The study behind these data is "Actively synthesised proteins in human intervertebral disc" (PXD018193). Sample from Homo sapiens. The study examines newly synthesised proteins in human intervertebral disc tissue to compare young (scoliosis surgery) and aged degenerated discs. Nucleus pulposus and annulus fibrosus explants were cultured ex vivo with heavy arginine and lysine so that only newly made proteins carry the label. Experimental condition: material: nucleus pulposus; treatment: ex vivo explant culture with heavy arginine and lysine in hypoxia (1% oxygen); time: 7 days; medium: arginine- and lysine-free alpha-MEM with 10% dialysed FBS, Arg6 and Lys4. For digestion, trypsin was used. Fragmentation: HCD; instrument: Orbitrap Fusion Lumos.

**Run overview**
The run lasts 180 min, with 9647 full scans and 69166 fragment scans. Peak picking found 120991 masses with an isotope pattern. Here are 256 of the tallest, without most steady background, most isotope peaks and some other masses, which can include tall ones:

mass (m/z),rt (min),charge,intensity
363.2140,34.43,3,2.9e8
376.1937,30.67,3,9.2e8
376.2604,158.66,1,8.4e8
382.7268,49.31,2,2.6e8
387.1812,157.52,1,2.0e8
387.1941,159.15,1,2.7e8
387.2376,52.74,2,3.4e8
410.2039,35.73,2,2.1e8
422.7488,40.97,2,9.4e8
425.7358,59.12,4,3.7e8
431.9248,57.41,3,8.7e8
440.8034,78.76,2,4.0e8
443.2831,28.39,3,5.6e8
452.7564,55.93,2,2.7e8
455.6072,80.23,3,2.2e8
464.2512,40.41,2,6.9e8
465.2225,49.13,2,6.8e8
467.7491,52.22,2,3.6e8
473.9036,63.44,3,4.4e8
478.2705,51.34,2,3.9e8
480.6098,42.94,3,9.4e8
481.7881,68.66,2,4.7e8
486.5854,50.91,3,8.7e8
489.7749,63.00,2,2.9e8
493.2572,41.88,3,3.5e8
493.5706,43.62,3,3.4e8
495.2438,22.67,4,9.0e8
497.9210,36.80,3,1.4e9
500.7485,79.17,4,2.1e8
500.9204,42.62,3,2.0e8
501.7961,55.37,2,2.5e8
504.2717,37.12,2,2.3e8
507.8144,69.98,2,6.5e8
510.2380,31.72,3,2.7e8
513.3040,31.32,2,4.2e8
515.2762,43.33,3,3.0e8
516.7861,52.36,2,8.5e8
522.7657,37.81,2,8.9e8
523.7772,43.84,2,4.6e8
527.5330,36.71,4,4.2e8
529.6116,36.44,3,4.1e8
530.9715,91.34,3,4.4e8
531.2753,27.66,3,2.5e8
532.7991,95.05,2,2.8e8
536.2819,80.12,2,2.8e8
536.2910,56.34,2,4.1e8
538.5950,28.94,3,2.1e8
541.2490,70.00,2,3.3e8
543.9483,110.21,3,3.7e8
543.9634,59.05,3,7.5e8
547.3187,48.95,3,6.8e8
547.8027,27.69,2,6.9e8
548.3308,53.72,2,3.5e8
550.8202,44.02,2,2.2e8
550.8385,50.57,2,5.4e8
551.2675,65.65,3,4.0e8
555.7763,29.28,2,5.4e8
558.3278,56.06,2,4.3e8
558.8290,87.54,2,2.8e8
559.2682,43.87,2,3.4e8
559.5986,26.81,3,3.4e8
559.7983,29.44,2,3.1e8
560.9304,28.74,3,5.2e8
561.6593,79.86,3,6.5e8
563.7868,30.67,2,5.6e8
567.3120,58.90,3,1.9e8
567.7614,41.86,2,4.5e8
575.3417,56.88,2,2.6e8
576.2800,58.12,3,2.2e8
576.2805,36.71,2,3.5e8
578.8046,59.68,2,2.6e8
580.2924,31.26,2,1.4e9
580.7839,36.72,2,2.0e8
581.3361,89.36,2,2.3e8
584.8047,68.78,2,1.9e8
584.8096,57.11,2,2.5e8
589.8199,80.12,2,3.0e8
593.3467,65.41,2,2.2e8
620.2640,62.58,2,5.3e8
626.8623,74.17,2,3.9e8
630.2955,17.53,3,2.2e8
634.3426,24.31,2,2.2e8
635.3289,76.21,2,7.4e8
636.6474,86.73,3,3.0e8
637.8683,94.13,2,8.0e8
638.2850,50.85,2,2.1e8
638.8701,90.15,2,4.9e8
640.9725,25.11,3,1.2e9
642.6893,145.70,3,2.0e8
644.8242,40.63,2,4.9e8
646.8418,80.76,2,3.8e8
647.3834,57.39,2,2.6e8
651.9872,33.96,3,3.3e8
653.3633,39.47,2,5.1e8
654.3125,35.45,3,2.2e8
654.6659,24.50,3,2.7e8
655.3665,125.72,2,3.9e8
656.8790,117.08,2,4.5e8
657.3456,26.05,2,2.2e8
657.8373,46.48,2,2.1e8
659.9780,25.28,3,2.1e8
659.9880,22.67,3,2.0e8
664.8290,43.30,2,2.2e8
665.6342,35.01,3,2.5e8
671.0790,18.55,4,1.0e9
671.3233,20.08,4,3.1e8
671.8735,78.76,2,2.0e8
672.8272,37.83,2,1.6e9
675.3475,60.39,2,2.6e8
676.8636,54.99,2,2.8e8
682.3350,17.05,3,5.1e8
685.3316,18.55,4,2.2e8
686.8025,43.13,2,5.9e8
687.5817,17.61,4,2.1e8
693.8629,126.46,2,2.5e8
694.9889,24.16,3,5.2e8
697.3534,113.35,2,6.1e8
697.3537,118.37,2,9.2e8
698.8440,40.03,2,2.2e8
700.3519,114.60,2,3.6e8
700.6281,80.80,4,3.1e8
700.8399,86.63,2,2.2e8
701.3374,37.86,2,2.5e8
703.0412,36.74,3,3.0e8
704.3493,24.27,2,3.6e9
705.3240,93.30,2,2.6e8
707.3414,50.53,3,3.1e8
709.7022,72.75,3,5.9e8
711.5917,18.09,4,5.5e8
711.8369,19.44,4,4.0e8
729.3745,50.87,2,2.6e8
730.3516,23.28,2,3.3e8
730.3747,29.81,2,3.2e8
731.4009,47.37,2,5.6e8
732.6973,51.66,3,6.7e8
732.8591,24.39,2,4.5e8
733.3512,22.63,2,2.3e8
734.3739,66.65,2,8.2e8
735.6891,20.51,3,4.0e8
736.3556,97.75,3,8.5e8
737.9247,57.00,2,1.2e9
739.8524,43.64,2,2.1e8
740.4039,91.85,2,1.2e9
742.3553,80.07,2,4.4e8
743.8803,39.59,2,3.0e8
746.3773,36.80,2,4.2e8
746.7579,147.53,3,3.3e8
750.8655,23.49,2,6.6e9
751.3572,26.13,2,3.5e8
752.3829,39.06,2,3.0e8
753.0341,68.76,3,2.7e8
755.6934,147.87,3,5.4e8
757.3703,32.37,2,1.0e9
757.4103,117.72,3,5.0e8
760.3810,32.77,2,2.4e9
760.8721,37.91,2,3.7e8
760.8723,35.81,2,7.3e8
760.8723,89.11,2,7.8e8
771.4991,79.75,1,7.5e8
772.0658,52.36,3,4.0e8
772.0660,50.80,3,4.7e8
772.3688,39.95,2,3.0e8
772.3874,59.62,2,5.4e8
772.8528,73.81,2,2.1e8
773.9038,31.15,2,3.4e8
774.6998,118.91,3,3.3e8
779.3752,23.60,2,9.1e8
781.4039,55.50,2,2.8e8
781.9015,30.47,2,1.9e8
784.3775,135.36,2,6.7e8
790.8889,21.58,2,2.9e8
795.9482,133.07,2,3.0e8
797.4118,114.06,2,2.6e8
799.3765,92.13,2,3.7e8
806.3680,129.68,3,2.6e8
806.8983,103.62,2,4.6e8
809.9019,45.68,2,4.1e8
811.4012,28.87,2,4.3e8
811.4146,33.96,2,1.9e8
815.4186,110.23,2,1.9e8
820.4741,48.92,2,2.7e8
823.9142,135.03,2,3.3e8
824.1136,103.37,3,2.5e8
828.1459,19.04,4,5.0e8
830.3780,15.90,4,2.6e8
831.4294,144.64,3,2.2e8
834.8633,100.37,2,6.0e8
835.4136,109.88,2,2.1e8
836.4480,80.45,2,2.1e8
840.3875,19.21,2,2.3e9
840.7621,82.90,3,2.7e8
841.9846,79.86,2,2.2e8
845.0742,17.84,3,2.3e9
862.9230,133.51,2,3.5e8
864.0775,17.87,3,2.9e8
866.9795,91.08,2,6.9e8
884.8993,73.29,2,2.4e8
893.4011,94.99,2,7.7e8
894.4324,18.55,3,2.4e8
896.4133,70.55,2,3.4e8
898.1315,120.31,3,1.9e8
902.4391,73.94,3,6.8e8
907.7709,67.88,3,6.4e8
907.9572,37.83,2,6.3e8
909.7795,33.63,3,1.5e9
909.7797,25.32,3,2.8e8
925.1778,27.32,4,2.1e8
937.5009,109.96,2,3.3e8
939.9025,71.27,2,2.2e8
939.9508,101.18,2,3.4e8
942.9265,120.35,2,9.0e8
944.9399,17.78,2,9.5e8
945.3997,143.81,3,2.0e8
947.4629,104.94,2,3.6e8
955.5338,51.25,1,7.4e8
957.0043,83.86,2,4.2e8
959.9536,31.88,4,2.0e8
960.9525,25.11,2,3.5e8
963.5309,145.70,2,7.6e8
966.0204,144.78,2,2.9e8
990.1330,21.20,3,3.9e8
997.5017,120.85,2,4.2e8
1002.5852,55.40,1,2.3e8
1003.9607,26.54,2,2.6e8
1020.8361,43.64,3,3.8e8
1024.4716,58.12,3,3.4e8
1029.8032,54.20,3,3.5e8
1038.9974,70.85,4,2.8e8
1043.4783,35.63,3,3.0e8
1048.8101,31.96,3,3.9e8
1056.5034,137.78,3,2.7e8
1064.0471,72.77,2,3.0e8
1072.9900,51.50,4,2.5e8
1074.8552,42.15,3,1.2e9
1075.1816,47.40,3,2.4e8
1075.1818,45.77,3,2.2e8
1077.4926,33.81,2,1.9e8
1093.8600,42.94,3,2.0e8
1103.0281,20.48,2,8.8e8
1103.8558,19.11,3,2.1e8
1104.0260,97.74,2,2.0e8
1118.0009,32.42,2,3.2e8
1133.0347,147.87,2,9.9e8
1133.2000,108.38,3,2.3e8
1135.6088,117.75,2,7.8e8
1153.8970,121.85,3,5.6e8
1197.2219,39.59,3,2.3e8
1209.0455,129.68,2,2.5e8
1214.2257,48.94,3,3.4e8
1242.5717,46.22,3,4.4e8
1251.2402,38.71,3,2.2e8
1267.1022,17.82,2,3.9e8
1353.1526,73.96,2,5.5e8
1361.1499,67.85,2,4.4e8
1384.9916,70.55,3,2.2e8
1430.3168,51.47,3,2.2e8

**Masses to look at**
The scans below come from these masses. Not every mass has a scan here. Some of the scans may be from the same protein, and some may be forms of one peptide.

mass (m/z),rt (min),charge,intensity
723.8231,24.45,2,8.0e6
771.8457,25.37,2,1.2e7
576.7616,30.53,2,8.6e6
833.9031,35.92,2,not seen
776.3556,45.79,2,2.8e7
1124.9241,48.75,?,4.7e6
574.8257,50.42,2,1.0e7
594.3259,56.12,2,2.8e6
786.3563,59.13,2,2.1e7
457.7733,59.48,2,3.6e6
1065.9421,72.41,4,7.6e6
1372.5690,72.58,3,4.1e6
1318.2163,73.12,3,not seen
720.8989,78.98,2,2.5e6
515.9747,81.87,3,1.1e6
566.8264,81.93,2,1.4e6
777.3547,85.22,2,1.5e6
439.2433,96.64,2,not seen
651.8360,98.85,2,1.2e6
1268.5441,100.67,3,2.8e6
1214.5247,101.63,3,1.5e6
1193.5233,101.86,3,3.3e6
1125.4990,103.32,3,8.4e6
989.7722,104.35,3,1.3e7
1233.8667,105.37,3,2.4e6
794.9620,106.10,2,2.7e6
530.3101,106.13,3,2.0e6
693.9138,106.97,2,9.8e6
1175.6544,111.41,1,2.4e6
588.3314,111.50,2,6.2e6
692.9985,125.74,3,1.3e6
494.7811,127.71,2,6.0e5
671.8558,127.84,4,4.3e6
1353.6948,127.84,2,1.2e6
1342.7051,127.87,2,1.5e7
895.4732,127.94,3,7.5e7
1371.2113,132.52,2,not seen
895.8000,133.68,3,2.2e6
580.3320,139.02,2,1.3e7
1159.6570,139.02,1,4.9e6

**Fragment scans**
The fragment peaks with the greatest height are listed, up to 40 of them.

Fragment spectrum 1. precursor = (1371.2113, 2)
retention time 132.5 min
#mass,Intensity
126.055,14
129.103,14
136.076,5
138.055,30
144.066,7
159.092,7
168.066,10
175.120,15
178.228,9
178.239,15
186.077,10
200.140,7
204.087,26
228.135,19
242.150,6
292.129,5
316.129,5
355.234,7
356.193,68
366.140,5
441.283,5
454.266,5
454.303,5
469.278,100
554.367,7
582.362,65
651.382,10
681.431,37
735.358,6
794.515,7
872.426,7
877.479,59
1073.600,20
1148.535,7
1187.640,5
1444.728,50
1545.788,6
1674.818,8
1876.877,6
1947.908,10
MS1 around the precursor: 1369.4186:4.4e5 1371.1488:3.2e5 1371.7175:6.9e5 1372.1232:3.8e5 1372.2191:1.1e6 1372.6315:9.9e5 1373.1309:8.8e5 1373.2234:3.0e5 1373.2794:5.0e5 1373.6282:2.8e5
Best match: (+57.02)-VAQLIVIASDETPC(+57.02)NPVPESYLIR
Reliability: likely
Peak labels: 129.103 -> a1, 136.076 -> imm Y, 175.120 -> y1, 200.140 -> a2, 228.135 -> b2, 242.150 -> QL internal, 355.234 -> QLI internal, 356.193 -> b3, 441.283 -> a4, 454.303 -> QLIV internal, 469.278 -> b4, 554.367 -> a5, 582.362 -> b5, 651.382 -> y5, 681.431 -> b6, 794.515 -> b7, 877.479 -> y7, 1073.600 -> y9, 1187.640 -> y10, 1444.728 -> y12, 1545.788 -> y13, 1674.818 -> y14, 1876.877 -> y16, 1947.908 -> y17

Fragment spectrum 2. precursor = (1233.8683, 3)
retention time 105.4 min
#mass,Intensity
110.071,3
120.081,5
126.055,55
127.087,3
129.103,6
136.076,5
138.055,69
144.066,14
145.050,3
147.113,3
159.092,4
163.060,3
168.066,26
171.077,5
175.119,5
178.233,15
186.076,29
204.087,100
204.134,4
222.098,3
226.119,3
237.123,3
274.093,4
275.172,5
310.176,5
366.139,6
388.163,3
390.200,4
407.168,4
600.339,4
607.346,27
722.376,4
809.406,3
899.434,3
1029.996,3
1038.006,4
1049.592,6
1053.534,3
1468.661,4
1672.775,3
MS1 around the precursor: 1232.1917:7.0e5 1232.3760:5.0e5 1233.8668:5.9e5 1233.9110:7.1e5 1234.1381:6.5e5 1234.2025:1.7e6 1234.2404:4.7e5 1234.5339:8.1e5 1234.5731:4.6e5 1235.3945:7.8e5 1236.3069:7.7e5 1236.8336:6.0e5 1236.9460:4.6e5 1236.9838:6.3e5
Best match: no confident match

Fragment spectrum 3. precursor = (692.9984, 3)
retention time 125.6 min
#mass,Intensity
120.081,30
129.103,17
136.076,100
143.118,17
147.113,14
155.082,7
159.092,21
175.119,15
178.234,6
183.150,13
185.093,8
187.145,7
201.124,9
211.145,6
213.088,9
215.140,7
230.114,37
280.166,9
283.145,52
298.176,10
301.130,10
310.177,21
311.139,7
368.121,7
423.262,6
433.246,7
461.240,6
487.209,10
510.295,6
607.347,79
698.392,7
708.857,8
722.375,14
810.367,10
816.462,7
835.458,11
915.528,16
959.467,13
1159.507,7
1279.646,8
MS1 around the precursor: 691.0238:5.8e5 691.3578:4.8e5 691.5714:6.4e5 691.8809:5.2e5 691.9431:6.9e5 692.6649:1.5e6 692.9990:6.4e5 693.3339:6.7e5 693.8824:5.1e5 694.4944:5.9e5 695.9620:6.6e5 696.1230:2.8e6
Best match: YFWYHN(+0.98)DTLLDPSLYK isolated at M+1
Reliability: probable
Peak labels: 120.081 -> imm F, 129.103 -> y1-H2O, 136.076 -> imm Y, 147.113 -> y1, 159.092 -> imm W, 185.093 -> PS internal, 187.145 -> TL-CO internal, 201.124 -> SL internal, 213.088 -> DP internal, 215.140 -> TL internal, 280.166 -> PSL-H2O internal, 283.145 -> a2, 298.176 -> PSL internal, 301.130 -> YH internal, 310.177 -> y2, 311.139 -> b2, 368.121 -> HN(+0.98)D internal, 423.262 -> y3, 461.240 -> PSLY internal, 487.209 -> WYH internal, 510.295 -> y4, 607.347 -> y5, 708.857 -> y12 2+, 722.375 -> y6, 835.458 -> y7, 1279.646 -> y11

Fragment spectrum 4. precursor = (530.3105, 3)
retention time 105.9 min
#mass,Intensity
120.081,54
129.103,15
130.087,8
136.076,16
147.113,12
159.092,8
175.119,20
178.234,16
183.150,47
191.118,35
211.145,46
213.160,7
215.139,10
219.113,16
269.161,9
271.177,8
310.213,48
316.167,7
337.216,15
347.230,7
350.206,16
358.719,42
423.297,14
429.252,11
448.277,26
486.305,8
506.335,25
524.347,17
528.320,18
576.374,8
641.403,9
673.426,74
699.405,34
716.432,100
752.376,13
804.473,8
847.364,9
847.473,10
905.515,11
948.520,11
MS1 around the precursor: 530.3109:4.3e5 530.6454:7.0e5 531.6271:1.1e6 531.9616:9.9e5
Best match: FAPIVLTMPK(+43.01)TSLK
Reliability: probable
Peak labels: 120.081 -> imm F, 129.103 -> y1-H2O, 130.087 -> y1-NH3, 147.113 -> y1, 183.150 -> PI-CO internal, 191.118 -> a2, 211.145 -> PI internal, 213.160 -> IV internal, 215.139 -> LT internal, 219.113 -> b2, 269.161 -> PK(+43.01) internal, 310.213 -> PIV internal, 316.167 -> b3, 347.230 -> y3, 350.206 -> y6-NH3 2+, 358.719 -> y6 2+, 423.297 -> PIVL internal, 429.252 -> b4, 448.277 -> y4, 524.347 -> PIVLT internal, 528.320 -> b5, 641.403 -> b6, 699.405 -> y6-NH3, 716.432 -> y6, 847.473 -> y7, 948.520 -> y8

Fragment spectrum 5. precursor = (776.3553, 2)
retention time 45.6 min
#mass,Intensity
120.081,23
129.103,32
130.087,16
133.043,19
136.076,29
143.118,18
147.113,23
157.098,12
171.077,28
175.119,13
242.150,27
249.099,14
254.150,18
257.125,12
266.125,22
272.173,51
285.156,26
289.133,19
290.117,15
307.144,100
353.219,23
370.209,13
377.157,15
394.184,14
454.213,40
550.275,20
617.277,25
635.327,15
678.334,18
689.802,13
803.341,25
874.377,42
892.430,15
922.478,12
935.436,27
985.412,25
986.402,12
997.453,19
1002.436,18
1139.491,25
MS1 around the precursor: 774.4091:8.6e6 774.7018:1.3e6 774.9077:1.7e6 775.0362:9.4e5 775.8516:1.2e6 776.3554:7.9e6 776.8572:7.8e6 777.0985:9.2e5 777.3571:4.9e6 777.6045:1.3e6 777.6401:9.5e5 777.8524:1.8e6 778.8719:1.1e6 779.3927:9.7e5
Best match: (+43.01)-LQQHQAGEYFC(+57.02)K
Reliability: probable
Peak labels: 120.081 -> imm F, 129.103 -> a1, 130.087 -> y1-NH3, 133.043 -> imm C(cam), 136.076 -> imm Y, 147.113 -> y1, 157.098 -> b1, 257.125 -> QQ internal, 266.125 -> QH internal, 285.156 -> b2, 289.133 -> y2-H2O, 290.117 -> y2-NH3, 307.144 -> y2, 394.184 -> QQH internal, 454.213 -> y3, 550.275 -> b4, 617.277 -> y4, 678.334 -> b5, 689.802 -> y11-NH3 2+, 803.341 -> y6, 874.377 -> y7, 935.436 -> b8, 985.412 -> y8-NH3, 1002.436 -> y8, 1139.491 -> y9

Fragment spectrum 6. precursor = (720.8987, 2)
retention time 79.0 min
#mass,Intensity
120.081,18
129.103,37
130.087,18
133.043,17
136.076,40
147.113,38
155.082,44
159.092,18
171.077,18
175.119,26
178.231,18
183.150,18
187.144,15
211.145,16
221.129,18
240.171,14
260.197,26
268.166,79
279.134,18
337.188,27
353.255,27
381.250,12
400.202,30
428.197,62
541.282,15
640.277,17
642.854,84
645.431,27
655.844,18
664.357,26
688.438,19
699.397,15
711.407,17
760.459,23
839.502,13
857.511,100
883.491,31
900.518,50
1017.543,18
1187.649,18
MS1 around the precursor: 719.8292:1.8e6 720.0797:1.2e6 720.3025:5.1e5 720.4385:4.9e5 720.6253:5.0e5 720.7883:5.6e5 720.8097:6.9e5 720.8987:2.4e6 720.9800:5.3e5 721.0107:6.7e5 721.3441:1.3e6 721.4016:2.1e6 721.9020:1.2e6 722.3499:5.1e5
Best match: IPGLC(+57.02)PDGK(+43.01)SILK
Reliability: possible
Not ruled out: (+43.01)-IPGLC(+57.02)PDGKSILK (unlikely)
Peak labels (top candidate): 129.103 -> y1-H2O, 130.087 -> y1-NH3, 133.043 -> imm C(cam), 147.113 -> y1, 183.150 -> a2, 211.145 -> b2, 240.171 -> a3, 260.197 -> y2, 268.166 -> b3, 353.255 -> a4, 381.250 -> b4, 428.197 -> PGLC(+57.02) internal, 541.282 -> b5, 640.277 -> PGLC(+57.02)PD internal, 655.844 -> y12-NH3 2+, 664.357 -> y12 2+, 688.438 -> y6, 883.491 -> y8-NH3, 900.518 -> y8

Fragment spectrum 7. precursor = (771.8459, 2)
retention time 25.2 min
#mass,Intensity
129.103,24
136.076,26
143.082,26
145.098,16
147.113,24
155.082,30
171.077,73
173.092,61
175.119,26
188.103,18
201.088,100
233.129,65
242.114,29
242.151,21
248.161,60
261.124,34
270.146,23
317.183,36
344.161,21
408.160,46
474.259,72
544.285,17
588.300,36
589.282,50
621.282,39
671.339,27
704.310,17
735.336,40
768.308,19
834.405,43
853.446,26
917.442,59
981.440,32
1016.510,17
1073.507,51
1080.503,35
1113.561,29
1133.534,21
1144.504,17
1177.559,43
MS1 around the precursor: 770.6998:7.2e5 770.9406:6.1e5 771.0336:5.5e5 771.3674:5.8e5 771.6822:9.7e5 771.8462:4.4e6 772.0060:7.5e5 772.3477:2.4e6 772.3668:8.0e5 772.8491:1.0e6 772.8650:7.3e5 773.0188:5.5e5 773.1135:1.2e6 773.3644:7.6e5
Best match: AETPYM(+15.99)VM(+15.99)NPETK
Reliability: confident
Peak labels: 129.103 -> y1-H2O, 136.076 -> imm Y, 147.113 -> y1, 173.092 -> a2, 201.088 -> b2, 248.161 -> y2, 408.160 -> PYM(+15.99) internal, 474.259 -> y4, 588.300 -> y5, 589.282 -> y10-CH4SO 2+, 621.282 -> y10 2+, 671.339 -> y6-CH4SO, 735.336 -> y6, 768.308 -> PYM(+15.99)VM(+15.99)N internal, 834.405 -> y7, 917.442 -> y8-CH4SO, 981.440 -> y8, 1080.503 -> y9-CH4SO, 1144.504 -> y9, 1177.559 -> y10-CH4SO

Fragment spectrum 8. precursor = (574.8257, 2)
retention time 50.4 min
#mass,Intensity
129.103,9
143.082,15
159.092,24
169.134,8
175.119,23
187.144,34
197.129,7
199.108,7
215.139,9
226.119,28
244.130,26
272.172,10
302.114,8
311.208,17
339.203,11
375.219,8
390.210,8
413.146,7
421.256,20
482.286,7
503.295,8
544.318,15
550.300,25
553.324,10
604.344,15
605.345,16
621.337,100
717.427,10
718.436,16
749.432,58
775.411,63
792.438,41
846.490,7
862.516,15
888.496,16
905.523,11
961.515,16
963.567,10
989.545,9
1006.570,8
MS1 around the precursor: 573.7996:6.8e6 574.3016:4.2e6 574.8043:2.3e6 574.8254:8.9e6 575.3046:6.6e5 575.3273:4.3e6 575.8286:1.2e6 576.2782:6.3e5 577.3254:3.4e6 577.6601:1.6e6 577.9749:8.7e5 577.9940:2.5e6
Best match: AATIK(+43.01)AEFVR
Reliability: probable
Peak labels: 143.082 -> b2, 175.119 -> y1, 187.144 -> TI-CO internal, 197.129 -> TI-H2O internal, 215.139 -> TI internal, 226.119 -> b3-H2O, 244.130 -> b3, 339.203 -> b4-H2O, 421.256 -> y3, 550.300 -> y4, 621.337 -> y5, 775.411 -> y6-NH3, 792.438 -> y6, 888.496 -> y7-NH3, 905.523 -> y7, 989.545 -> y8-NH3, 1006.570 -> y8

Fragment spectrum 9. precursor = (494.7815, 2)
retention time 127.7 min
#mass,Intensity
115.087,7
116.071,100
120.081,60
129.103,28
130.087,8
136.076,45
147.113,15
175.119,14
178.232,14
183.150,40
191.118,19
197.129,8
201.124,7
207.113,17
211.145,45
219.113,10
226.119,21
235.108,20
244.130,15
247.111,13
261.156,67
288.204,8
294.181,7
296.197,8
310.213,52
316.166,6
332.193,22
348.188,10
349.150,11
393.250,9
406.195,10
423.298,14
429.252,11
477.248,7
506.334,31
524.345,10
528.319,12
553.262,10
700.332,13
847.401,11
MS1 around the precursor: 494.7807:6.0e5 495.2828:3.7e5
Against scan 4, the neutral mass is about 600.36 Da lighter. Recurring here: scan 4's b2, b3, b4 and b5. Shifted by that mass: scan 4's y6 to 116.071 (y1 here), y7 to 247.111 (y2 here).
Best match: FAPIVLTMP
Reliability: confident
Peak labels: 116.071 -> y1, 120.081 -> imm F, 191.118 -> a2, 219.113 -> b2, 247.111 -> y2, 310.213 -> PIV internal, 316.166 -> b3, 423.298 -> PIVL internal, 429.252 -> b4, 524.345 -> PIVLT internal, 528.319 -> b5

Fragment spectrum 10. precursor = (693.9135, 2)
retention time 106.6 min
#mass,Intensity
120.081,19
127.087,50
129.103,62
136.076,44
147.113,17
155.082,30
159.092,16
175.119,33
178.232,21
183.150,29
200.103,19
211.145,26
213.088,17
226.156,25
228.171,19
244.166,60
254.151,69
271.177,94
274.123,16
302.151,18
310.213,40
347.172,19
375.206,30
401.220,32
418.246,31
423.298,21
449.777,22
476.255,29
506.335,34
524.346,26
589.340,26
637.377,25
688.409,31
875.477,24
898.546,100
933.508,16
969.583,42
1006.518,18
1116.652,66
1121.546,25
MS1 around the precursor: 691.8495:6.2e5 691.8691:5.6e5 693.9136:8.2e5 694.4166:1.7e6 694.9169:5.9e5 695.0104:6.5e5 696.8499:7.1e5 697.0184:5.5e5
Best match: VK(+43.01)FAPIVLTMPK
Reliability: possible
Not ruled out: (+43.01)-VKFAPIVLTMPK (unlikely)
Peak labels (top candidate): 120.081 -> imm F, 129.103 -> y1-H2O, 147.113 -> y1, 183.150 -> PI-CO internal, 211.145 -> PI internal, 226.156 -> y2-H2O, 244.166 -> y2, 254.151 -> b2-NH3, 271.177 -> b2, 310.213 -> PIV internal, 375.206 -> y3, 401.220 -> b3-NH3, 418.246 -> b3, 423.298 -> PIVL internal, 449.777 -> y8 2+, 476.255 -> y4, 524.346 -> PIVLT internal, 589.340 -> y5, 688.409 -> y6, 898.546 -> y8, 969.583 -> y9, 1116.652 -> y10

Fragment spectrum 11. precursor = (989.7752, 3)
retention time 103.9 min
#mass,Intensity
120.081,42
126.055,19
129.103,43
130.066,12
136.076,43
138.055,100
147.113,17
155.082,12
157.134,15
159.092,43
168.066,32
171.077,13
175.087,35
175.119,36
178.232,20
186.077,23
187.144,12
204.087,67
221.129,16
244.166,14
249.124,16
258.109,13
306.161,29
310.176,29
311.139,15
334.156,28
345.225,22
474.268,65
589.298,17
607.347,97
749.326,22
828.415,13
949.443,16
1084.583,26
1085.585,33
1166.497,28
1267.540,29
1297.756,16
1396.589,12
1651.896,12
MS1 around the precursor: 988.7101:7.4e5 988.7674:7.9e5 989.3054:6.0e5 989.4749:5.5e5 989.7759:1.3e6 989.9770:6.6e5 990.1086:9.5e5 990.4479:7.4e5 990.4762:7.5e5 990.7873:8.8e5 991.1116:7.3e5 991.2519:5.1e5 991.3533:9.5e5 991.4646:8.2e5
Best match: not identified

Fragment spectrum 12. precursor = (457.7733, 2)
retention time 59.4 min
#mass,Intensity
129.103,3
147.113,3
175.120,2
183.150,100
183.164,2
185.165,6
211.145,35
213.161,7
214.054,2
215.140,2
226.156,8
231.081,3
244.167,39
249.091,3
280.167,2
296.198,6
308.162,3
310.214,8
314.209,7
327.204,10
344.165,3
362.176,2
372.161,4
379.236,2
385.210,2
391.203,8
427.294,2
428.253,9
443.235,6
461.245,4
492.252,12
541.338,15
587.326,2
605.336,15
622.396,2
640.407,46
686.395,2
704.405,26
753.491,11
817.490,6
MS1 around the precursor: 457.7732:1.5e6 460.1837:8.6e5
Best match: PIVLTM(+15.99)PK
Reliability: confident
Peak labels: 129.103 -> y1-H2O, 147.113 -> y1, 183.150 -> a2, 185.165 -> IV-CO internal, 211.145 -> b2, 213.161 -> IV internal, 215.140 -> LT internal, 226.156 -> y2-H2O, 231.081 -> TM(+15.99)-H2O internal, 244.167 -> y2, 249.091 -> TM(+15.99) internal, 296.198 -> VLT-H2O internal, 310.214 -> b3, 314.209 -> VLT internal, 327.204 -> y3-CH4SO, 344.165 -> LTM(+15.99)-H2O internal, 362.176 -> LTM(+15.99) internal, 391.203 -> y3, 427.294 -> IVLT internal, 428.253 -> y4-CH4SO, 461.245 -> VLTM(+15.99) internal, 492.252 -> y4, 541.338 -> y5-CH4SO, 587.326 -> y5-H2O, 605.336 -> y5, 640.407 -> y6-CH4SO, 686.395 -> y6-H2O, 704.405 -> y6, 753.491 -> y7-CH4SO, 817.490 -> y7

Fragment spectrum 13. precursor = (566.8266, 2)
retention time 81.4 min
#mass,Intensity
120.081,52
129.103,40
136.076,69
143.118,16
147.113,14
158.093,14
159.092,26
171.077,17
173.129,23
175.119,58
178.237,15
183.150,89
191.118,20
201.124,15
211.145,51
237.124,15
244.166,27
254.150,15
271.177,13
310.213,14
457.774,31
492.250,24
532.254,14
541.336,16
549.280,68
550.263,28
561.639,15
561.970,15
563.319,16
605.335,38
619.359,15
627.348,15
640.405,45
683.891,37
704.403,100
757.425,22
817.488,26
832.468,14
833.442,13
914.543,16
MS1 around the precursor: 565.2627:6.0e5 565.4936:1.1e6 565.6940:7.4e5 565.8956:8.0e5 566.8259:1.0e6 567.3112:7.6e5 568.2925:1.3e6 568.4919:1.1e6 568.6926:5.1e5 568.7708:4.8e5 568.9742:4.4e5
Compared with scan 12, the neutral mass is about 218.11 Da heavier. The peaks in common include scan 12's y1, y2, y4, y5, y6 and y7.
Best match: FAPIVLTM(+15.99)PK
Reliability: confident
Peak labels: 120.081 -> imm F, 129.103 -> y1-H2O, 147.113 -> y1, 191.118 -> a2, 244.166 -> y2, 310.213 -> PIV internal, 457.774 -> y8 2+, 492.250 -> y4, 541.336 -> y5-CH4SO, 605.335 -> y5, 640.405 -> y6-CH4SO, 704.403 -> y6, 817.488 -> y7, 914.543 -> y8

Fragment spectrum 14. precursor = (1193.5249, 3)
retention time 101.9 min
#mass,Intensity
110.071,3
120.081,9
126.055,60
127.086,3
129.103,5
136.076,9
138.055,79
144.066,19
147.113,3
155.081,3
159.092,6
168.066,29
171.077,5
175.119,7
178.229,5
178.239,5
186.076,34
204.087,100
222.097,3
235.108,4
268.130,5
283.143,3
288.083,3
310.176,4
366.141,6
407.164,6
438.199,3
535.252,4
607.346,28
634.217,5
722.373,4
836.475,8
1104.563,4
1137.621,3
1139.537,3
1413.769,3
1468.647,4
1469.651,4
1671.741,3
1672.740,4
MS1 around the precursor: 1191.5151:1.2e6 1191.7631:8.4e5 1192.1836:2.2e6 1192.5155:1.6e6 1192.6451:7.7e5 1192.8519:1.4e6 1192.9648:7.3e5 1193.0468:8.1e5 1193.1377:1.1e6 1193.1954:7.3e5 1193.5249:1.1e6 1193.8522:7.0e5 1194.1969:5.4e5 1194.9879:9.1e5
Best match: unknown

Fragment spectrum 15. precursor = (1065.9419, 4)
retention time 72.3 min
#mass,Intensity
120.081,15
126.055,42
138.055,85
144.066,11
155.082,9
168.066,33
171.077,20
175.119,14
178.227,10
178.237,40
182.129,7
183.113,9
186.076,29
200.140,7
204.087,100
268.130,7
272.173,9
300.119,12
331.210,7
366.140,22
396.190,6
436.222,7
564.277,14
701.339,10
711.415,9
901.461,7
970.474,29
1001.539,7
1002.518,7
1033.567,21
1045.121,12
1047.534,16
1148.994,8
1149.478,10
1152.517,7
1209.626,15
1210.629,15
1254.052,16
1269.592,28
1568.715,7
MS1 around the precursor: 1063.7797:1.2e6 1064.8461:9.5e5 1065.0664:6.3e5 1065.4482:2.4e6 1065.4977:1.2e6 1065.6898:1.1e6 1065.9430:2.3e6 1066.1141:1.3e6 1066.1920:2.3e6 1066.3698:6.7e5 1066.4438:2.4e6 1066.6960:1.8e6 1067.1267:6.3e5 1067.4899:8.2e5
Best match: unidentified

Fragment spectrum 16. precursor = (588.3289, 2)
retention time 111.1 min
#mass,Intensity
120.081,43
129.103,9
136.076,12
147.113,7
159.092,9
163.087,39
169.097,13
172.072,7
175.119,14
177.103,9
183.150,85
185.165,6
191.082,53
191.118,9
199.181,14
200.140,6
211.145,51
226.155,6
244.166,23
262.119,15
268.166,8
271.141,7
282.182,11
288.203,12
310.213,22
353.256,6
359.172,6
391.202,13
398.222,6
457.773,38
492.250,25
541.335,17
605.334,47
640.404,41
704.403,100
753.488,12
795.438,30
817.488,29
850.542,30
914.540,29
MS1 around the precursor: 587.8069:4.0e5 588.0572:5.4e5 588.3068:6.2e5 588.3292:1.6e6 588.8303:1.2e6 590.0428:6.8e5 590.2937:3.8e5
Against scan 13, this peptide measures about 43.00 Da heavier. Shared peaks include scan 13's y1, y2, y4, y5, y6, y7, y8 and y8 2+.
Best match: (+43.01)-FAPIVLTM(+15.99)PK
Reliability: probable
Peak labels: 120.081 -> imm F, 129.103 -> y1-H2O, 147.113 -> y1, 163.087 -> a1, 169.097 -> AP internal, 183.150 -> PI-CO internal, 191.082 -> b1, 211.145 -> PI internal, 226.155 -> y2-H2O, 244.166 -> y2, 262.119 -> b2, 282.182 -> API internal, 310.213 -> PIV internal, 359.172 -> b3, 391.202 -> y3, 457.773 -> y8 2+, 492.250 -> y4, 541.335 -> y5-CH4SO, 605.334 -> y5, 640.404 -> y6-CH4SO, 704.403 -> y6, 753.488 -> y7-CH4SO, 817.488 -> y7, 850.542 -> y8-CH4SO, 914.540 -> y8

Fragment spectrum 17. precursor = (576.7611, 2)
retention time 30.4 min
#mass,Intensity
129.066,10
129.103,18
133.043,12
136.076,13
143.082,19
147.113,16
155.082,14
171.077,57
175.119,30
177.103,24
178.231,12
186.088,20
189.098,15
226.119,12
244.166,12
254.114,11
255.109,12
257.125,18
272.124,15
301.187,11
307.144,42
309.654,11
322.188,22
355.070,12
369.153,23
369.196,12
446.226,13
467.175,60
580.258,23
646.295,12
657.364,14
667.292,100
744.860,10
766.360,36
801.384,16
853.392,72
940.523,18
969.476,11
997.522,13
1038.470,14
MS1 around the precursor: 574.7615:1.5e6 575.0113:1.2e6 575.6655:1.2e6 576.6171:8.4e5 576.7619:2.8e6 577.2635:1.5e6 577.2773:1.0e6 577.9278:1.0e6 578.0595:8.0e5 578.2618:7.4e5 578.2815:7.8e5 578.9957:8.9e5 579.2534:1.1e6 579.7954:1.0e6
Best match: (+43.01)-AGQSVSLC(+57.02)C(+57.02)K
Reliability: likely
Peak labels: 129.103 -> y1-H2O, 133.043 -> imm C(cam), 147.113 -> y1, 186.088 -> GQ internal, 307.144 -> y2, 369.153 -> b4-H2O, 467.175 -> y3, 580.258 -> y4, 667.292 -> y5, 766.360 -> y6, 853.392 -> y7, 1038.470 -> y9

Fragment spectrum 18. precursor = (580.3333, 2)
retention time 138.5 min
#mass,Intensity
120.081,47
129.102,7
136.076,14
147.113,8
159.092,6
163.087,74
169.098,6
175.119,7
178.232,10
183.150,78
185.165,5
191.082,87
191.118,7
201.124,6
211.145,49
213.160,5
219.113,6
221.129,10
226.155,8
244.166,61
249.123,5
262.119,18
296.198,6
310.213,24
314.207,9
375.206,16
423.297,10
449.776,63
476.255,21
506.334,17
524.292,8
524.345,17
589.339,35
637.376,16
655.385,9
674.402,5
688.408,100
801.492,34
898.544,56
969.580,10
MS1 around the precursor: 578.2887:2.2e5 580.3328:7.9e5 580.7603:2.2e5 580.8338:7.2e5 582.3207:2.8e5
Relative to scan 16, the neutral mass is about 15.99 Da lighter. Recurring here: scan 16's b1, b2, y1 and y2. Shifted by that mass: scan 16's y3 to 375.206, y4 to 476.255, y5 to 589.339, y6 to 688.408, y7 to 801.492.
Best match: (+43.01)-FAPIVLTMPK
Reliability: probable
Peak labels: 120.081 -> imm F, 129.102 -> y1-H2O, 147.113 -> y1, 163.087 -> a1, 169.098 -> AP internal, 183.150 -> PI-CO internal, 185.165 -> IV-CO internal, 191.082 -> b1, 211.145 -> PI internal, 213.160 -> IV internal, 226.155 -> y2-H2O, 244.166 -> y2, 262.119 -> b2, 296.198 -> VLT-H2O internal, 310.213 -> PIV internal, 314.207 -> VLT internal, 375.206 -> y3, 423.297 -> PIVL internal, 449.776 -> y8 2+, 476.255 -> y4, 524.345 -> PIVLT internal, 589.339 -> y5, 655.385 -> PIVLTM internal, 688.408 -> y6, 801.492 -> y7, 898.544 -> y8, 969.580 -> y9

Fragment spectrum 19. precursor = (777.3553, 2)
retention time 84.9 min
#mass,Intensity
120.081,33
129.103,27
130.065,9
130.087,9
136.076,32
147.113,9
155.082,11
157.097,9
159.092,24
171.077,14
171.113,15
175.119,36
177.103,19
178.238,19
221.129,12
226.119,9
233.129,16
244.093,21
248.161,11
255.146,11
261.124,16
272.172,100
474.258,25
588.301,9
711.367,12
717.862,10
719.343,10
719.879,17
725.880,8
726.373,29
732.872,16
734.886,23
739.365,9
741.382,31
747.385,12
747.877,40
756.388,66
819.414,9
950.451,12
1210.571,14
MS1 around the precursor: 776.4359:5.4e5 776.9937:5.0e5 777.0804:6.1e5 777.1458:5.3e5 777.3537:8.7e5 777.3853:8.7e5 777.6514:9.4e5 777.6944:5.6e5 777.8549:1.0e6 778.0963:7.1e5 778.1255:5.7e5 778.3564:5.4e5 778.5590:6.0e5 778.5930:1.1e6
Against scan 7, the neutral mass is about 11.02 Da heavier. Recurring here: that scan's y1, y2, y4 and y5.
Best match: (+43.01)-AETPYMVMNPETK
Reliability: likely
Peak labels: 129.103 -> y1-H2O, 130.087 -> y1-NH3, 136.076 -> imm Y, 147.113 -> y1, 244.093 -> b2, 248.161 -> y2, 474.258 -> y4, 588.301 -> y5, 719.343 -> y6

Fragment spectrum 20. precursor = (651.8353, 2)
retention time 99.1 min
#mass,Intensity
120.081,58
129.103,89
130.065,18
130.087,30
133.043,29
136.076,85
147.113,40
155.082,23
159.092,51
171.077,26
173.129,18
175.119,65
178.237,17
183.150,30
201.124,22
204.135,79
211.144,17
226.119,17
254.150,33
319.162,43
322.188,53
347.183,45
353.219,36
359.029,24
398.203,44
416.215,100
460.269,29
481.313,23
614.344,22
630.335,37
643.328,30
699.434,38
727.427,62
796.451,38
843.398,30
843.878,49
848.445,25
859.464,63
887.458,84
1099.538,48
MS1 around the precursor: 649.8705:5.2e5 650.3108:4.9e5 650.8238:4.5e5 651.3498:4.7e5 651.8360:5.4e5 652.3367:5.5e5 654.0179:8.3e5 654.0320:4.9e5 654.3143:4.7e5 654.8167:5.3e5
Best match: (+43.01)-FRIPGLC(+57.02)PDGK
Reliability: probable
Peak labels: 120.081 -> imm F, 129.103 -> y1-H2O, 130.087 -> y1-NH3, 133.043 -> imm C(cam), 147.113 -> y1, 155.082 -> PG internal, 183.150 -> IP-CO internal, 204.135 -> y2, 211.144 -> IP internal, 319.162 -> y3, 347.183 -> b2, 398.203 -> y4-H2O, 416.215 -> y4, 460.269 -> b3, 614.344 -> b5, 643.328 -> parent-NH3 2+, 699.434 -> a6, 727.427 -> b6, 843.398 -> y8, 859.464 -> a7, 887.458 -> b7, 1099.538 -> b9

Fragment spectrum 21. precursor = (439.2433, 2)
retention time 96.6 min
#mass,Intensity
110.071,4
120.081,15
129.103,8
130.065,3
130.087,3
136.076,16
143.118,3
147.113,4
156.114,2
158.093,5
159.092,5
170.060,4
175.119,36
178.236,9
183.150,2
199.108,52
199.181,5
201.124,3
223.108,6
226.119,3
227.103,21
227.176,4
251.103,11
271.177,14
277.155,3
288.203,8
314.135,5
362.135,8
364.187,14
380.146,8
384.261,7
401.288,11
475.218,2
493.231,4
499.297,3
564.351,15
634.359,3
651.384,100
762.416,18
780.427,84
Best match: PESYLIR
Reliability: confident
Peak labels: 136.076 -> imm Y, 158.093 -> y1-NH3, 175.119 -> y1, 199.108 -> a2, 199.181 -> LI-CO internal, 223.108 -> SY-CO internal, 227.103 -> b2, 227.176 -> LI internal, 251.103 -> SY internal, 271.177 -> y2-NH3, 277.155 -> YL internal, 288.203 -> y2, 314.135 -> b3, 362.135 -> ESY-H2O internal, 364.187 -> SYL internal, 380.146 -> ESY internal, 384.261 -> y3-NH3, 401.288 -> y3, 493.231 -> ESYL internal, 564.351 -> y4, 634.359 -> y5-NH3, 651.384 -> y5, 762.416 -> y6-H2O, 780.427 -> y6

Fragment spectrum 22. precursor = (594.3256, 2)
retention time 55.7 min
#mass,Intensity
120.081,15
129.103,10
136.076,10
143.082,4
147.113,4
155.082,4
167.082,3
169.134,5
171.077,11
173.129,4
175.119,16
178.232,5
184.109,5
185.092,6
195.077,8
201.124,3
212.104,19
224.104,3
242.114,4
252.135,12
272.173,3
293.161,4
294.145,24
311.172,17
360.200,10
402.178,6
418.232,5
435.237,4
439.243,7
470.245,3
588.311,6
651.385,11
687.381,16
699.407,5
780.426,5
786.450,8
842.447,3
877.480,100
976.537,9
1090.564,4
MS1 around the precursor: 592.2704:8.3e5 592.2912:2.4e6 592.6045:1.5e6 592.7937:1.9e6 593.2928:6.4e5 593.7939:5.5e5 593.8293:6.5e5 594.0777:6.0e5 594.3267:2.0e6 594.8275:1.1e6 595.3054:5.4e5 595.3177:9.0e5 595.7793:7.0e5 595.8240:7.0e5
Against scan 21, the neutral mass is about 310.16 Da heavier. Recurring here: that scan's y1, y5 and y6.
Best match: NPVPESYLIR
Reliability: confident
Peak labels: 136.076 -> imm Y, 175.119 -> y1, 184.109 -> a2, 195.077 -> b2-NH3, 212.104 -> b2, 293.161 -> b3-H2O, 294.145 -> b3-NH3, 311.172 -> b3, 439.243 -> y7 2+, 651.385 -> y5, 780.426 -> y6, 877.480 -> y7

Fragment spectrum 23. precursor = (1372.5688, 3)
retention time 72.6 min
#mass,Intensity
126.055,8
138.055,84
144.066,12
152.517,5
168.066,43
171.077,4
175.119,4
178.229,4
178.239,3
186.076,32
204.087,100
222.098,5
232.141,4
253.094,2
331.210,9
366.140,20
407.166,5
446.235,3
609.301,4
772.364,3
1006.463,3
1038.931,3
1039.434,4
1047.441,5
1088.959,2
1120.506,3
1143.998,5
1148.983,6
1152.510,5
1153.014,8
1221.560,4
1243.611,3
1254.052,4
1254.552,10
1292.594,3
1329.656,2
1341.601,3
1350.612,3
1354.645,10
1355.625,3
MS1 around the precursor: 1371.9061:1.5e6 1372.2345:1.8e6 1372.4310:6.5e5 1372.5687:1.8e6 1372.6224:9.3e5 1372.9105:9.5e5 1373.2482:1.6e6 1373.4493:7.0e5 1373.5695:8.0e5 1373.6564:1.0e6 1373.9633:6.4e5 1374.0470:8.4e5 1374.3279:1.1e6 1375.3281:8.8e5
Best match: LPHDC(+57.02)FQNATNSFYYDVGR carrying about 1810 Da of N-glycan of unsettled composition, taking the precursor as the M+2 isotope peak
Reliability: probable
Peak labels: 138.055 -> HexNAc fragment oxonium, 144.066 -> HexNAc fragment oxonium, 168.066 -> HexNAc-2H2O oxonium, 175.119 -> y1, 186.076 -> HexNAc-H2O oxonium, 204.087 -> HexNAc oxonium, 232.141 -> y2, 253.094 -> HD internal, 331.210 -> y3, 366.140 -> HexHexNAc oxonium, 446.235 -> y4, 609.301 -> y5, 772.364 -> y6, 1006.463 -> y8, 1038.931 -> y17-NH3 2+, 1039.434 -> y17-NH3 2+ iso1, 1047.441 -> y17 2+, 1120.506 -> y9, 1152.510 -> Y0 2+, 1153.014 -> Y0 2+ iso1, 1221.560 -> y10, 1254.052 -> Y1 2+, 1254.552 -> Y1 2+ iso1, 1292.594 -> y11

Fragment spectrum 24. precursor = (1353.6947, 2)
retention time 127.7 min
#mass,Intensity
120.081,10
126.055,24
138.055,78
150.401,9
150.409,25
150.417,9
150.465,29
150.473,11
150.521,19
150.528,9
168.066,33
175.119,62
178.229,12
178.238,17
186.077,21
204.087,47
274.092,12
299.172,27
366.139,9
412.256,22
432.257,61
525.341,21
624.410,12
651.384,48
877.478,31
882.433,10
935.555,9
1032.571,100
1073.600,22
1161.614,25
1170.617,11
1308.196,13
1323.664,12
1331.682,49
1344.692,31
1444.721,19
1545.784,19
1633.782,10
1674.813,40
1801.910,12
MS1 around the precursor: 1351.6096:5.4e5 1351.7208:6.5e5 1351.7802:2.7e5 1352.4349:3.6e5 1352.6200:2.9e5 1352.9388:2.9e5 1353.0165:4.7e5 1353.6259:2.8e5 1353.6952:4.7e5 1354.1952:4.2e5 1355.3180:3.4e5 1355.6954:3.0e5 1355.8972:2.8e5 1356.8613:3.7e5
Best match: VAQLIVIASDETPC(+57.02)NPVPESYLIR with a sodium ion in place of a proton (+21.982 Da); the site is not settled
Reliability: possible
Peak labels: 175.119 -> y1, 299.172 -> b3, 412.256 -> b4, 525.341 -> b5, 624.410 -> b6, 651.384 -> y5, 877.478 -> y7, 1032.571 -> b10, 1073.600 -> y9, 1161.614 -> b11, 1170.617 -> y10-NH3, 1344.692 -> parent-H2O 2+, 1444.721 -> y12, 1545.784 -> y13, 1633.782 -> b15, 1674.813 -> y14

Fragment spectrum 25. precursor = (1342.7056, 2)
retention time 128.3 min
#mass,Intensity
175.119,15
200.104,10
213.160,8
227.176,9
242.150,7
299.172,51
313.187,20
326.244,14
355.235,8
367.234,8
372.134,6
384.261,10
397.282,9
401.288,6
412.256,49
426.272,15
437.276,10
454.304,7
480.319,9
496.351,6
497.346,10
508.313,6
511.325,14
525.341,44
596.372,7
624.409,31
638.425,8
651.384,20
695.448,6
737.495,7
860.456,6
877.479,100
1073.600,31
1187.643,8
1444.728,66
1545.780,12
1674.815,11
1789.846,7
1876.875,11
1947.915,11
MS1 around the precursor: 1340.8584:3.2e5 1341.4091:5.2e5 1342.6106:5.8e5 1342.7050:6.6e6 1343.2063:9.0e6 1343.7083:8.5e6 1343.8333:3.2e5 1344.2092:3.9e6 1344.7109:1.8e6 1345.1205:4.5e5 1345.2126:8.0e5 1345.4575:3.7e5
Relative to scan 22, this peptide measures about 1496.76 Da heavier. Shared peaks include that scan's y1, y5 and y7.
Best match: VAQLIVIASDETPC(+57.02)NPVPESYLIR
Reliability: confident
Peak labels: 175.119 -> y1, 200.104 -> AQ internal, 213.160 -> IV internal, 227.176 -> LI internal, 242.150 -> QL internal, 299.172 -> b3, 313.187 -> AQL internal, 326.244 -> LIV internal, 355.235 -> QLI internal, 372.134 -> PC(+57.02)N internal, 384.261 -> y3-NH3, 397.282 -> IVIA internal, 401.288 -> y3, 412.256 -> b4, 426.272 -> AQLI internal, 454.304 -> QLIV internal, 497.346 -> a5, 508.313 -> b5-NH3, 525.341 -> b5, 624.409 -> b6, 651.384 -> y5, 737.495 -> b7, 860.456 -> y7-NH3, 877.479 -> y7, 1073.600 -> y9, 1187.643 -> y10, 1444.728 -> y12, 1545.780 -> y13, 1674.815 -> y14, 1789.846 -> y15, 1876.875 -> y16, 1947.915 -> y17

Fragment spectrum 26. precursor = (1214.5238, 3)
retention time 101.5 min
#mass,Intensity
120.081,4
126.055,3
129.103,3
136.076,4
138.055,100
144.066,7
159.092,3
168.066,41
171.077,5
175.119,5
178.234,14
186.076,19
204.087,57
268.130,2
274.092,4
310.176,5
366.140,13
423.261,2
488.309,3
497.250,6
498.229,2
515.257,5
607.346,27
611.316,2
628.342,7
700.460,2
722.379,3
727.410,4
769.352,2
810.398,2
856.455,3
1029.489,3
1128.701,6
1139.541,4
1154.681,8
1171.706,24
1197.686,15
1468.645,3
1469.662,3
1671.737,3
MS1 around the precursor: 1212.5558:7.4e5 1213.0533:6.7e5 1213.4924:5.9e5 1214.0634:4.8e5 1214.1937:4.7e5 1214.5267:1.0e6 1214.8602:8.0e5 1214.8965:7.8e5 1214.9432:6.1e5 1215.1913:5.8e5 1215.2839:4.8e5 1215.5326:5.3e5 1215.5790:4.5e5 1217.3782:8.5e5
Best match: no confident match

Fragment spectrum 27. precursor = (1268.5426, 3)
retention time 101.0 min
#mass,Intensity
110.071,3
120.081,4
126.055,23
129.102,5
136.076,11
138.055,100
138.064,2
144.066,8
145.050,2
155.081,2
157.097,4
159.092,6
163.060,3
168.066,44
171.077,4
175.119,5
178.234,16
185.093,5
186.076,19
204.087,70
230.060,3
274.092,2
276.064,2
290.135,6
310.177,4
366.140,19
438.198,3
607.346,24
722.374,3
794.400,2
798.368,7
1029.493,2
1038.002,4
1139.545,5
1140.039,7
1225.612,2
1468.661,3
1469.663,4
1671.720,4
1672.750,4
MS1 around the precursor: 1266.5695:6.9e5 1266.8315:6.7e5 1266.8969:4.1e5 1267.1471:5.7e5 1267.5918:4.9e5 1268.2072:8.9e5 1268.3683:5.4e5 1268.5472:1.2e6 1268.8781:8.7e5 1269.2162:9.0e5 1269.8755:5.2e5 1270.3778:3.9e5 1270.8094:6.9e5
Best match: YFWYHNDTLLDPSLYK with an N-glycan of about 1728 Da, composition not settled, taking the precursor as the M+1 isotope peak
Reliability: probable
Peak labels: 110.071 -> imm H, 120.081 -> imm F, 129.102 -> y1-H2O, 136.076 -> imm Y, 138.055 -> HexNAc fragment oxonium, 144.066 -> HexNAc fragment oxonium, 157.097 -> PS-CO internal, 159.092 -> imm W, 168.066 -> HexNAc-2H2O oxonium, 185.093 -> PS internal, 186.076 -> HexNAc-H2O oxonium, 204.087 -> HexNAc oxonium, 310.177 -> y2, 366.140 -> HexHexNAc oxonium, 607.346 -> y5, 722.374 -> y6, 1038.002 -> Y0 2+, 1139.545 -> Y1 2+, 1140.039 -> Y1 2+ iso1, 1468.661 -> b11, 1469.663 -> b11 iso1

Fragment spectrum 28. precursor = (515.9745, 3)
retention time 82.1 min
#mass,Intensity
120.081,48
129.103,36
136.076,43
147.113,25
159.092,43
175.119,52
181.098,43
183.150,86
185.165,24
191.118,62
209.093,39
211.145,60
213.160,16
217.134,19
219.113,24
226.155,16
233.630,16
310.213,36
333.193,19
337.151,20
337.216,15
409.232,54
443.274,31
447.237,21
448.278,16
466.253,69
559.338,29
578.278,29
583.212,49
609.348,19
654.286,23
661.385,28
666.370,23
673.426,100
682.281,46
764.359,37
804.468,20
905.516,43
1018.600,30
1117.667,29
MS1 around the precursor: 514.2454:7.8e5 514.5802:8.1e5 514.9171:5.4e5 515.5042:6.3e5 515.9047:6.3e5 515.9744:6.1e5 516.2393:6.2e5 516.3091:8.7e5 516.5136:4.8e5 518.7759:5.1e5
Against scan 4, this peptide measures about 43.01 Da lighter. Recurring here: scan 4's b2, y1 and y4. Moved by the same mass, divided by the ion's charge: that scan's y6 to 673.426, y6 2+ to 337.216, y7 to 804.468, y8 to 905.516.
Best match: FAPIVLTMPKTSLK
Reliability: confident
Peak labels: 120.081 -> imm F, 129.103 -> y1-H2O, 147.113 -> y1, 191.118 -> a2, 219.113 -> b2, 310.213 -> PIV internal, 337.216 -> y6 2+, 443.274 -> y12 3+, 448.278 -> y4, 559.338 -> y10 2+, 673.426 -> y6, 804.468 -> y7, 905.516 -> y8, 1018.600 -> y9, 1117.667 -> y10
Probably co-isolated: HGTDDGVVWMNWK, charge 3, m/z 515.57; its peaks: 333.193 -> y2, 447.237 -> y3, 578.278 -> y4, 583.212 -> b6, 682.281 -> b7, 764.359 -> y5

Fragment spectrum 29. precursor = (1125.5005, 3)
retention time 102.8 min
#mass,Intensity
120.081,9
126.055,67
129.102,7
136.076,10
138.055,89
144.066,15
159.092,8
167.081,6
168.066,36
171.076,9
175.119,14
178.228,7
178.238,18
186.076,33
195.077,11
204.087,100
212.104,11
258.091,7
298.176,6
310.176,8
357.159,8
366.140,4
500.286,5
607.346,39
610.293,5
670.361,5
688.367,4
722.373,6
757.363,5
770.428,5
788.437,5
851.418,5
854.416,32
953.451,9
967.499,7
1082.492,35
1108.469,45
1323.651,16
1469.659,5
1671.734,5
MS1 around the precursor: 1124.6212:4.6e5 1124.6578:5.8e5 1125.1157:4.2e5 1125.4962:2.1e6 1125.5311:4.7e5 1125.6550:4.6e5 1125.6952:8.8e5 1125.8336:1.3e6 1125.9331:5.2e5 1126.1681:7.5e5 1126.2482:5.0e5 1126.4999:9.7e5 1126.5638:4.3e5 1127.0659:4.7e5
Best match: not identified

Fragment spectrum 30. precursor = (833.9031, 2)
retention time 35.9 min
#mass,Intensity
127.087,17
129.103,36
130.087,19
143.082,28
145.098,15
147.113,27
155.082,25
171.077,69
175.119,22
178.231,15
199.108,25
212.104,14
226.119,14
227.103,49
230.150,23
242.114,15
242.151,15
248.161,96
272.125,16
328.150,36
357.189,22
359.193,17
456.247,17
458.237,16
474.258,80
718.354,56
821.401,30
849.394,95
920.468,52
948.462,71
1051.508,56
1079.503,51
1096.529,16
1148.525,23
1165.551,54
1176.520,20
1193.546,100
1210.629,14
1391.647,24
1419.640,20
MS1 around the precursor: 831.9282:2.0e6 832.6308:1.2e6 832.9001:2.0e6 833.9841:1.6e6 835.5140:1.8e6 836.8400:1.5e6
Relative to scan 7, this peptide measures about 124.11 Da heavier. The peaks in common include that scan's y1, y2 and y4.
Best match: RAETPYMVMNPETK
Reliability: confident
Peak labels: 129.103 -> y1-H2O, 130.087 -> y1-NH3, 147.113 -> y1, 199.108 -> TP internal, 212.104 -> NP internal, 227.103 -> PE internal, 230.150 -> y2-H2O, 248.161 -> y2, 328.150 -> ETP internal, 357.189 -> b3, 359.193 -> y3-H2O, 456.247 -> y4-H2O, 458.237 -> b4, 474.258 -> y4, 718.354 -> b6, 821.401 -> a7, 849.394 -> b7, 920.468 -> a8, 948.462 -> b8, 1051.508 -> a9, 1079.503 -> b9, 1165.551 -> a10, 1176.520 -> b10-NH3, 1193.546 -> b10, 1391.647 -> a12, 1419.640 -> b12

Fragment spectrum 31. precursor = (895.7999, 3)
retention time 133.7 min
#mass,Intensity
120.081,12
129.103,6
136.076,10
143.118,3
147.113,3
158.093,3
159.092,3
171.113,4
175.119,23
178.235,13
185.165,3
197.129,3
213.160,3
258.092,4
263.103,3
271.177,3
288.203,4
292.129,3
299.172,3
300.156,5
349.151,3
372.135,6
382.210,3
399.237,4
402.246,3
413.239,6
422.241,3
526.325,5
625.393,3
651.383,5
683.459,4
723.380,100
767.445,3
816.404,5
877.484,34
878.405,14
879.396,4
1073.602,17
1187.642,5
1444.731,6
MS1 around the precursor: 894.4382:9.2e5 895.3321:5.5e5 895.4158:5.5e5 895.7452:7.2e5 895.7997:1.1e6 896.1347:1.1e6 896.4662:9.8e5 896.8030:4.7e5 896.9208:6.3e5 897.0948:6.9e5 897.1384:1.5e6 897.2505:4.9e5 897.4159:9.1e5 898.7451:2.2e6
Compared with scan 25, the neutral mass is about 0.98 Da heavier. Recurring here: scan 25's y1, y5, y7, y9, y10 and y12. Shifted by that mass: scan 25's b3 to 300.156, b4 to 413.239, b5 to 526.325, b6 to 625.393.
Best match: VAQ(+0.98)LIVIASDETPC(+57.02)NPVPESYLIR
Reliability: confident
Peak labels: 136.076 -> imm Y, 143.118 -> a2, 158.093 -> y1-NH3, 171.113 -> b2, 175.119 -> y1, 185.165 -> IV-CO internal, 197.129 -> PV internal, 213.160 -> IV internal, 258.092 -> PC(+57.02) internal, 271.177 -> y2-NH3, 288.203 -> y2, 300.156 -> b3, 372.135 -> PC(+57.02)N internal, 413.239 -> b4, 526.325 -> b5, 625.393 -> b6, 651.383 -> y5, 877.484 -> y7, 1073.602 -> y9, 1187.642 -> y10, 1444.731 -> y12

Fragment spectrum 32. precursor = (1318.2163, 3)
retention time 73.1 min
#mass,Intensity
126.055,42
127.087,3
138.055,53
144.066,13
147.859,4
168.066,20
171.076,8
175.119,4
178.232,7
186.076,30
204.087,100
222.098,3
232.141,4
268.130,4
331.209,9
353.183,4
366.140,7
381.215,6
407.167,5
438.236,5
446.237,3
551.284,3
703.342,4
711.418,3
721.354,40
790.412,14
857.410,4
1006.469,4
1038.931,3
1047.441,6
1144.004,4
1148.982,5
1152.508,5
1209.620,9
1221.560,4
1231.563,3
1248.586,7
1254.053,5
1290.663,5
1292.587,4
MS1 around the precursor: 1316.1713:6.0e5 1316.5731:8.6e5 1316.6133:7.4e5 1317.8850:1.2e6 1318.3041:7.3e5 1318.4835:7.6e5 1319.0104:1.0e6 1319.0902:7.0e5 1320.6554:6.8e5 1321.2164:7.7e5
Best match: LPHDC(+57.02)FQNATNSFYYDVGR with an N-glycan of about 1648 Da, composition not settled, taking the precursor as the M+1 isotope peak
Reliability: probable
Peak labels: 138.055 -> HexNAc fragment oxonium, 144.066 -> HexNAc fragment oxonium, 168.066 -> HexNAc-2H2O oxonium, 175.119 -> y1, 186.076 -> HexNAc-H2O oxonium, 204.087 -> HexNAc oxonium, 232.141 -> y2, 331.209 -> y3, 366.140 -> HexHexNAc oxonium, 446.237 -> y4, 1006.469 -> y8, 1038.931 -> y17-NH3 2+, 1047.441 -> y17 2+, 1152.508 -> Y0 2+, 1221.560 -> y10, 1254.053 -> Y1 2+, 1292.587 -> y11

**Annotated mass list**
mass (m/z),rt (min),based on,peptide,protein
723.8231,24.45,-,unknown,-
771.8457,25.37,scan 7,AETPYM(+15.99)VM(+15.99)NPETK,CILP
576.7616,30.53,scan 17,(+43.01)-AGQSVSLC(+57.02)C(+57.02)K (uncertain),"CILP, if the peptide is right"
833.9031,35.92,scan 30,RAETPYMVMNPETK,CILP
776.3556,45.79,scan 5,(+43.01)-LQQHQAGEYFC(+57.02)K,CILP
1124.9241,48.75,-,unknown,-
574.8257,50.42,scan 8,AATIK(+43.01)AEFVR,CILP
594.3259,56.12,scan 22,NPVPESYLIR,CILP
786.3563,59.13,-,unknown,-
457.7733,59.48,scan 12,PIVLTM(+15.99)PK,CILP
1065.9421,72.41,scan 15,unknown,-
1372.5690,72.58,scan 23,"LPHDC(+57.02)FQNATNSFYYDVGR plus an N-glycan near 1810 Da; its composition is open, taking the precursor as the M+2 isotope peak",CILP
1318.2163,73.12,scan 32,"LPHDC(+57.02)FQNATNSFYYDVGR with an N-glycan of about 1648 Da, composition not settled, taking the precursor as the M+1 isotope peak",CILP
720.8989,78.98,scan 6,IPGLC(+57.02)PDGK(+43.01)SILK (uncertain),"CILP, if the peptide is right"
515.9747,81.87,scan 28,FAPIVLTMPKTSLK,CILP
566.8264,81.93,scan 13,FAPIVLTM(+15.99)PK,CILP
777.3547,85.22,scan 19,(+43.01)-AETPYMVMNPETK (uncertain),"CILP, if the peptide is right"
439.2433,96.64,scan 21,PESYLIR,CILP
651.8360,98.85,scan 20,(+43.01)-FRIPGLC(+57.02)PDGK,CILP
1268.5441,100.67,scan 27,"YFWYHNDTLLDPSLYK with an N-glycan of about 1728 Da, composition not settled, taking the precursor as the M+1 isotope peak",CILP
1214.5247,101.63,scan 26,unknown,-
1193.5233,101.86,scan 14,unknown,-
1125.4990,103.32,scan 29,unknown,-
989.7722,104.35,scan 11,unknown,-
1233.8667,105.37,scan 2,unknown,-
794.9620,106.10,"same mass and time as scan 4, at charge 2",FAPIVLTMPK(+43.01)TSLK,CILP
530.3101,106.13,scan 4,FAPIVLTMPK(+43.01)TSLK,CILP
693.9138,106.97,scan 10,VK(+43.01)FAPIVLTMPK (site uncertain),CILP
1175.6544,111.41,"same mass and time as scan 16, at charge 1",(+43.01)-FAPIVLTM(+15.99)PK,CILP
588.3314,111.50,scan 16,(+43.01)-FAPIVLTM(+15.99)PK,CILP
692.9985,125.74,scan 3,YFWYHN(+0.98)DTLLDPSLYK isolated at M+1,CILP
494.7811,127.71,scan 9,FAPIVLTMP,CILP
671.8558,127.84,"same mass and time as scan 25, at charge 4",VAQLIVIASDETPC(+57.02)NPVPESYLIR,CILP
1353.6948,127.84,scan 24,VAQLIVIASDETPC(+57.02)NPVPESYLIR with a sodium ion in place of a proton (+21.982 Da) (unlocalised) (only a guess),"CILP, if the peptide is right"
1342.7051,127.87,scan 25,VAQLIVIASDETPC(+57.02)NPVPESYLIR,CILP
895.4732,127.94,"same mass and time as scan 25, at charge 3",VAQLIVIASDETPC(+57.02)NPVPESYLIR,CILP
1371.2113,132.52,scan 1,(+57.02)-VAQLIVIASDETPC(+57.02)NPVPESYLIR (uncertain),"CILP, if the peptide is right"
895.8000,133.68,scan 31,VAQ(+0.98)LIVIASDETPC(+57.02)NPVPESYLIR,CILP
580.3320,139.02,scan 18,(+43.01)-FAPIVLTMPK,CILP
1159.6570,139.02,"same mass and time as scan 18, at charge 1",(+43.01)-FAPIVLTMPK,CILP

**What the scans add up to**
- Scans 3, 4, 5, 7, 8, 9, 10, 12, 13, 16, 18, 20, 21, 22, 23, 25, 27, 28, 30, 31 and 32: 15 peptides of Cartilage intermediate layer protein 1 (CILP, O75339). These scans cover residues 262-272, 280-318, 341-356, 366-377 and 389-431 of its 1184 residues. Scans 1, 6, 17, 19 and 24 may belong here too.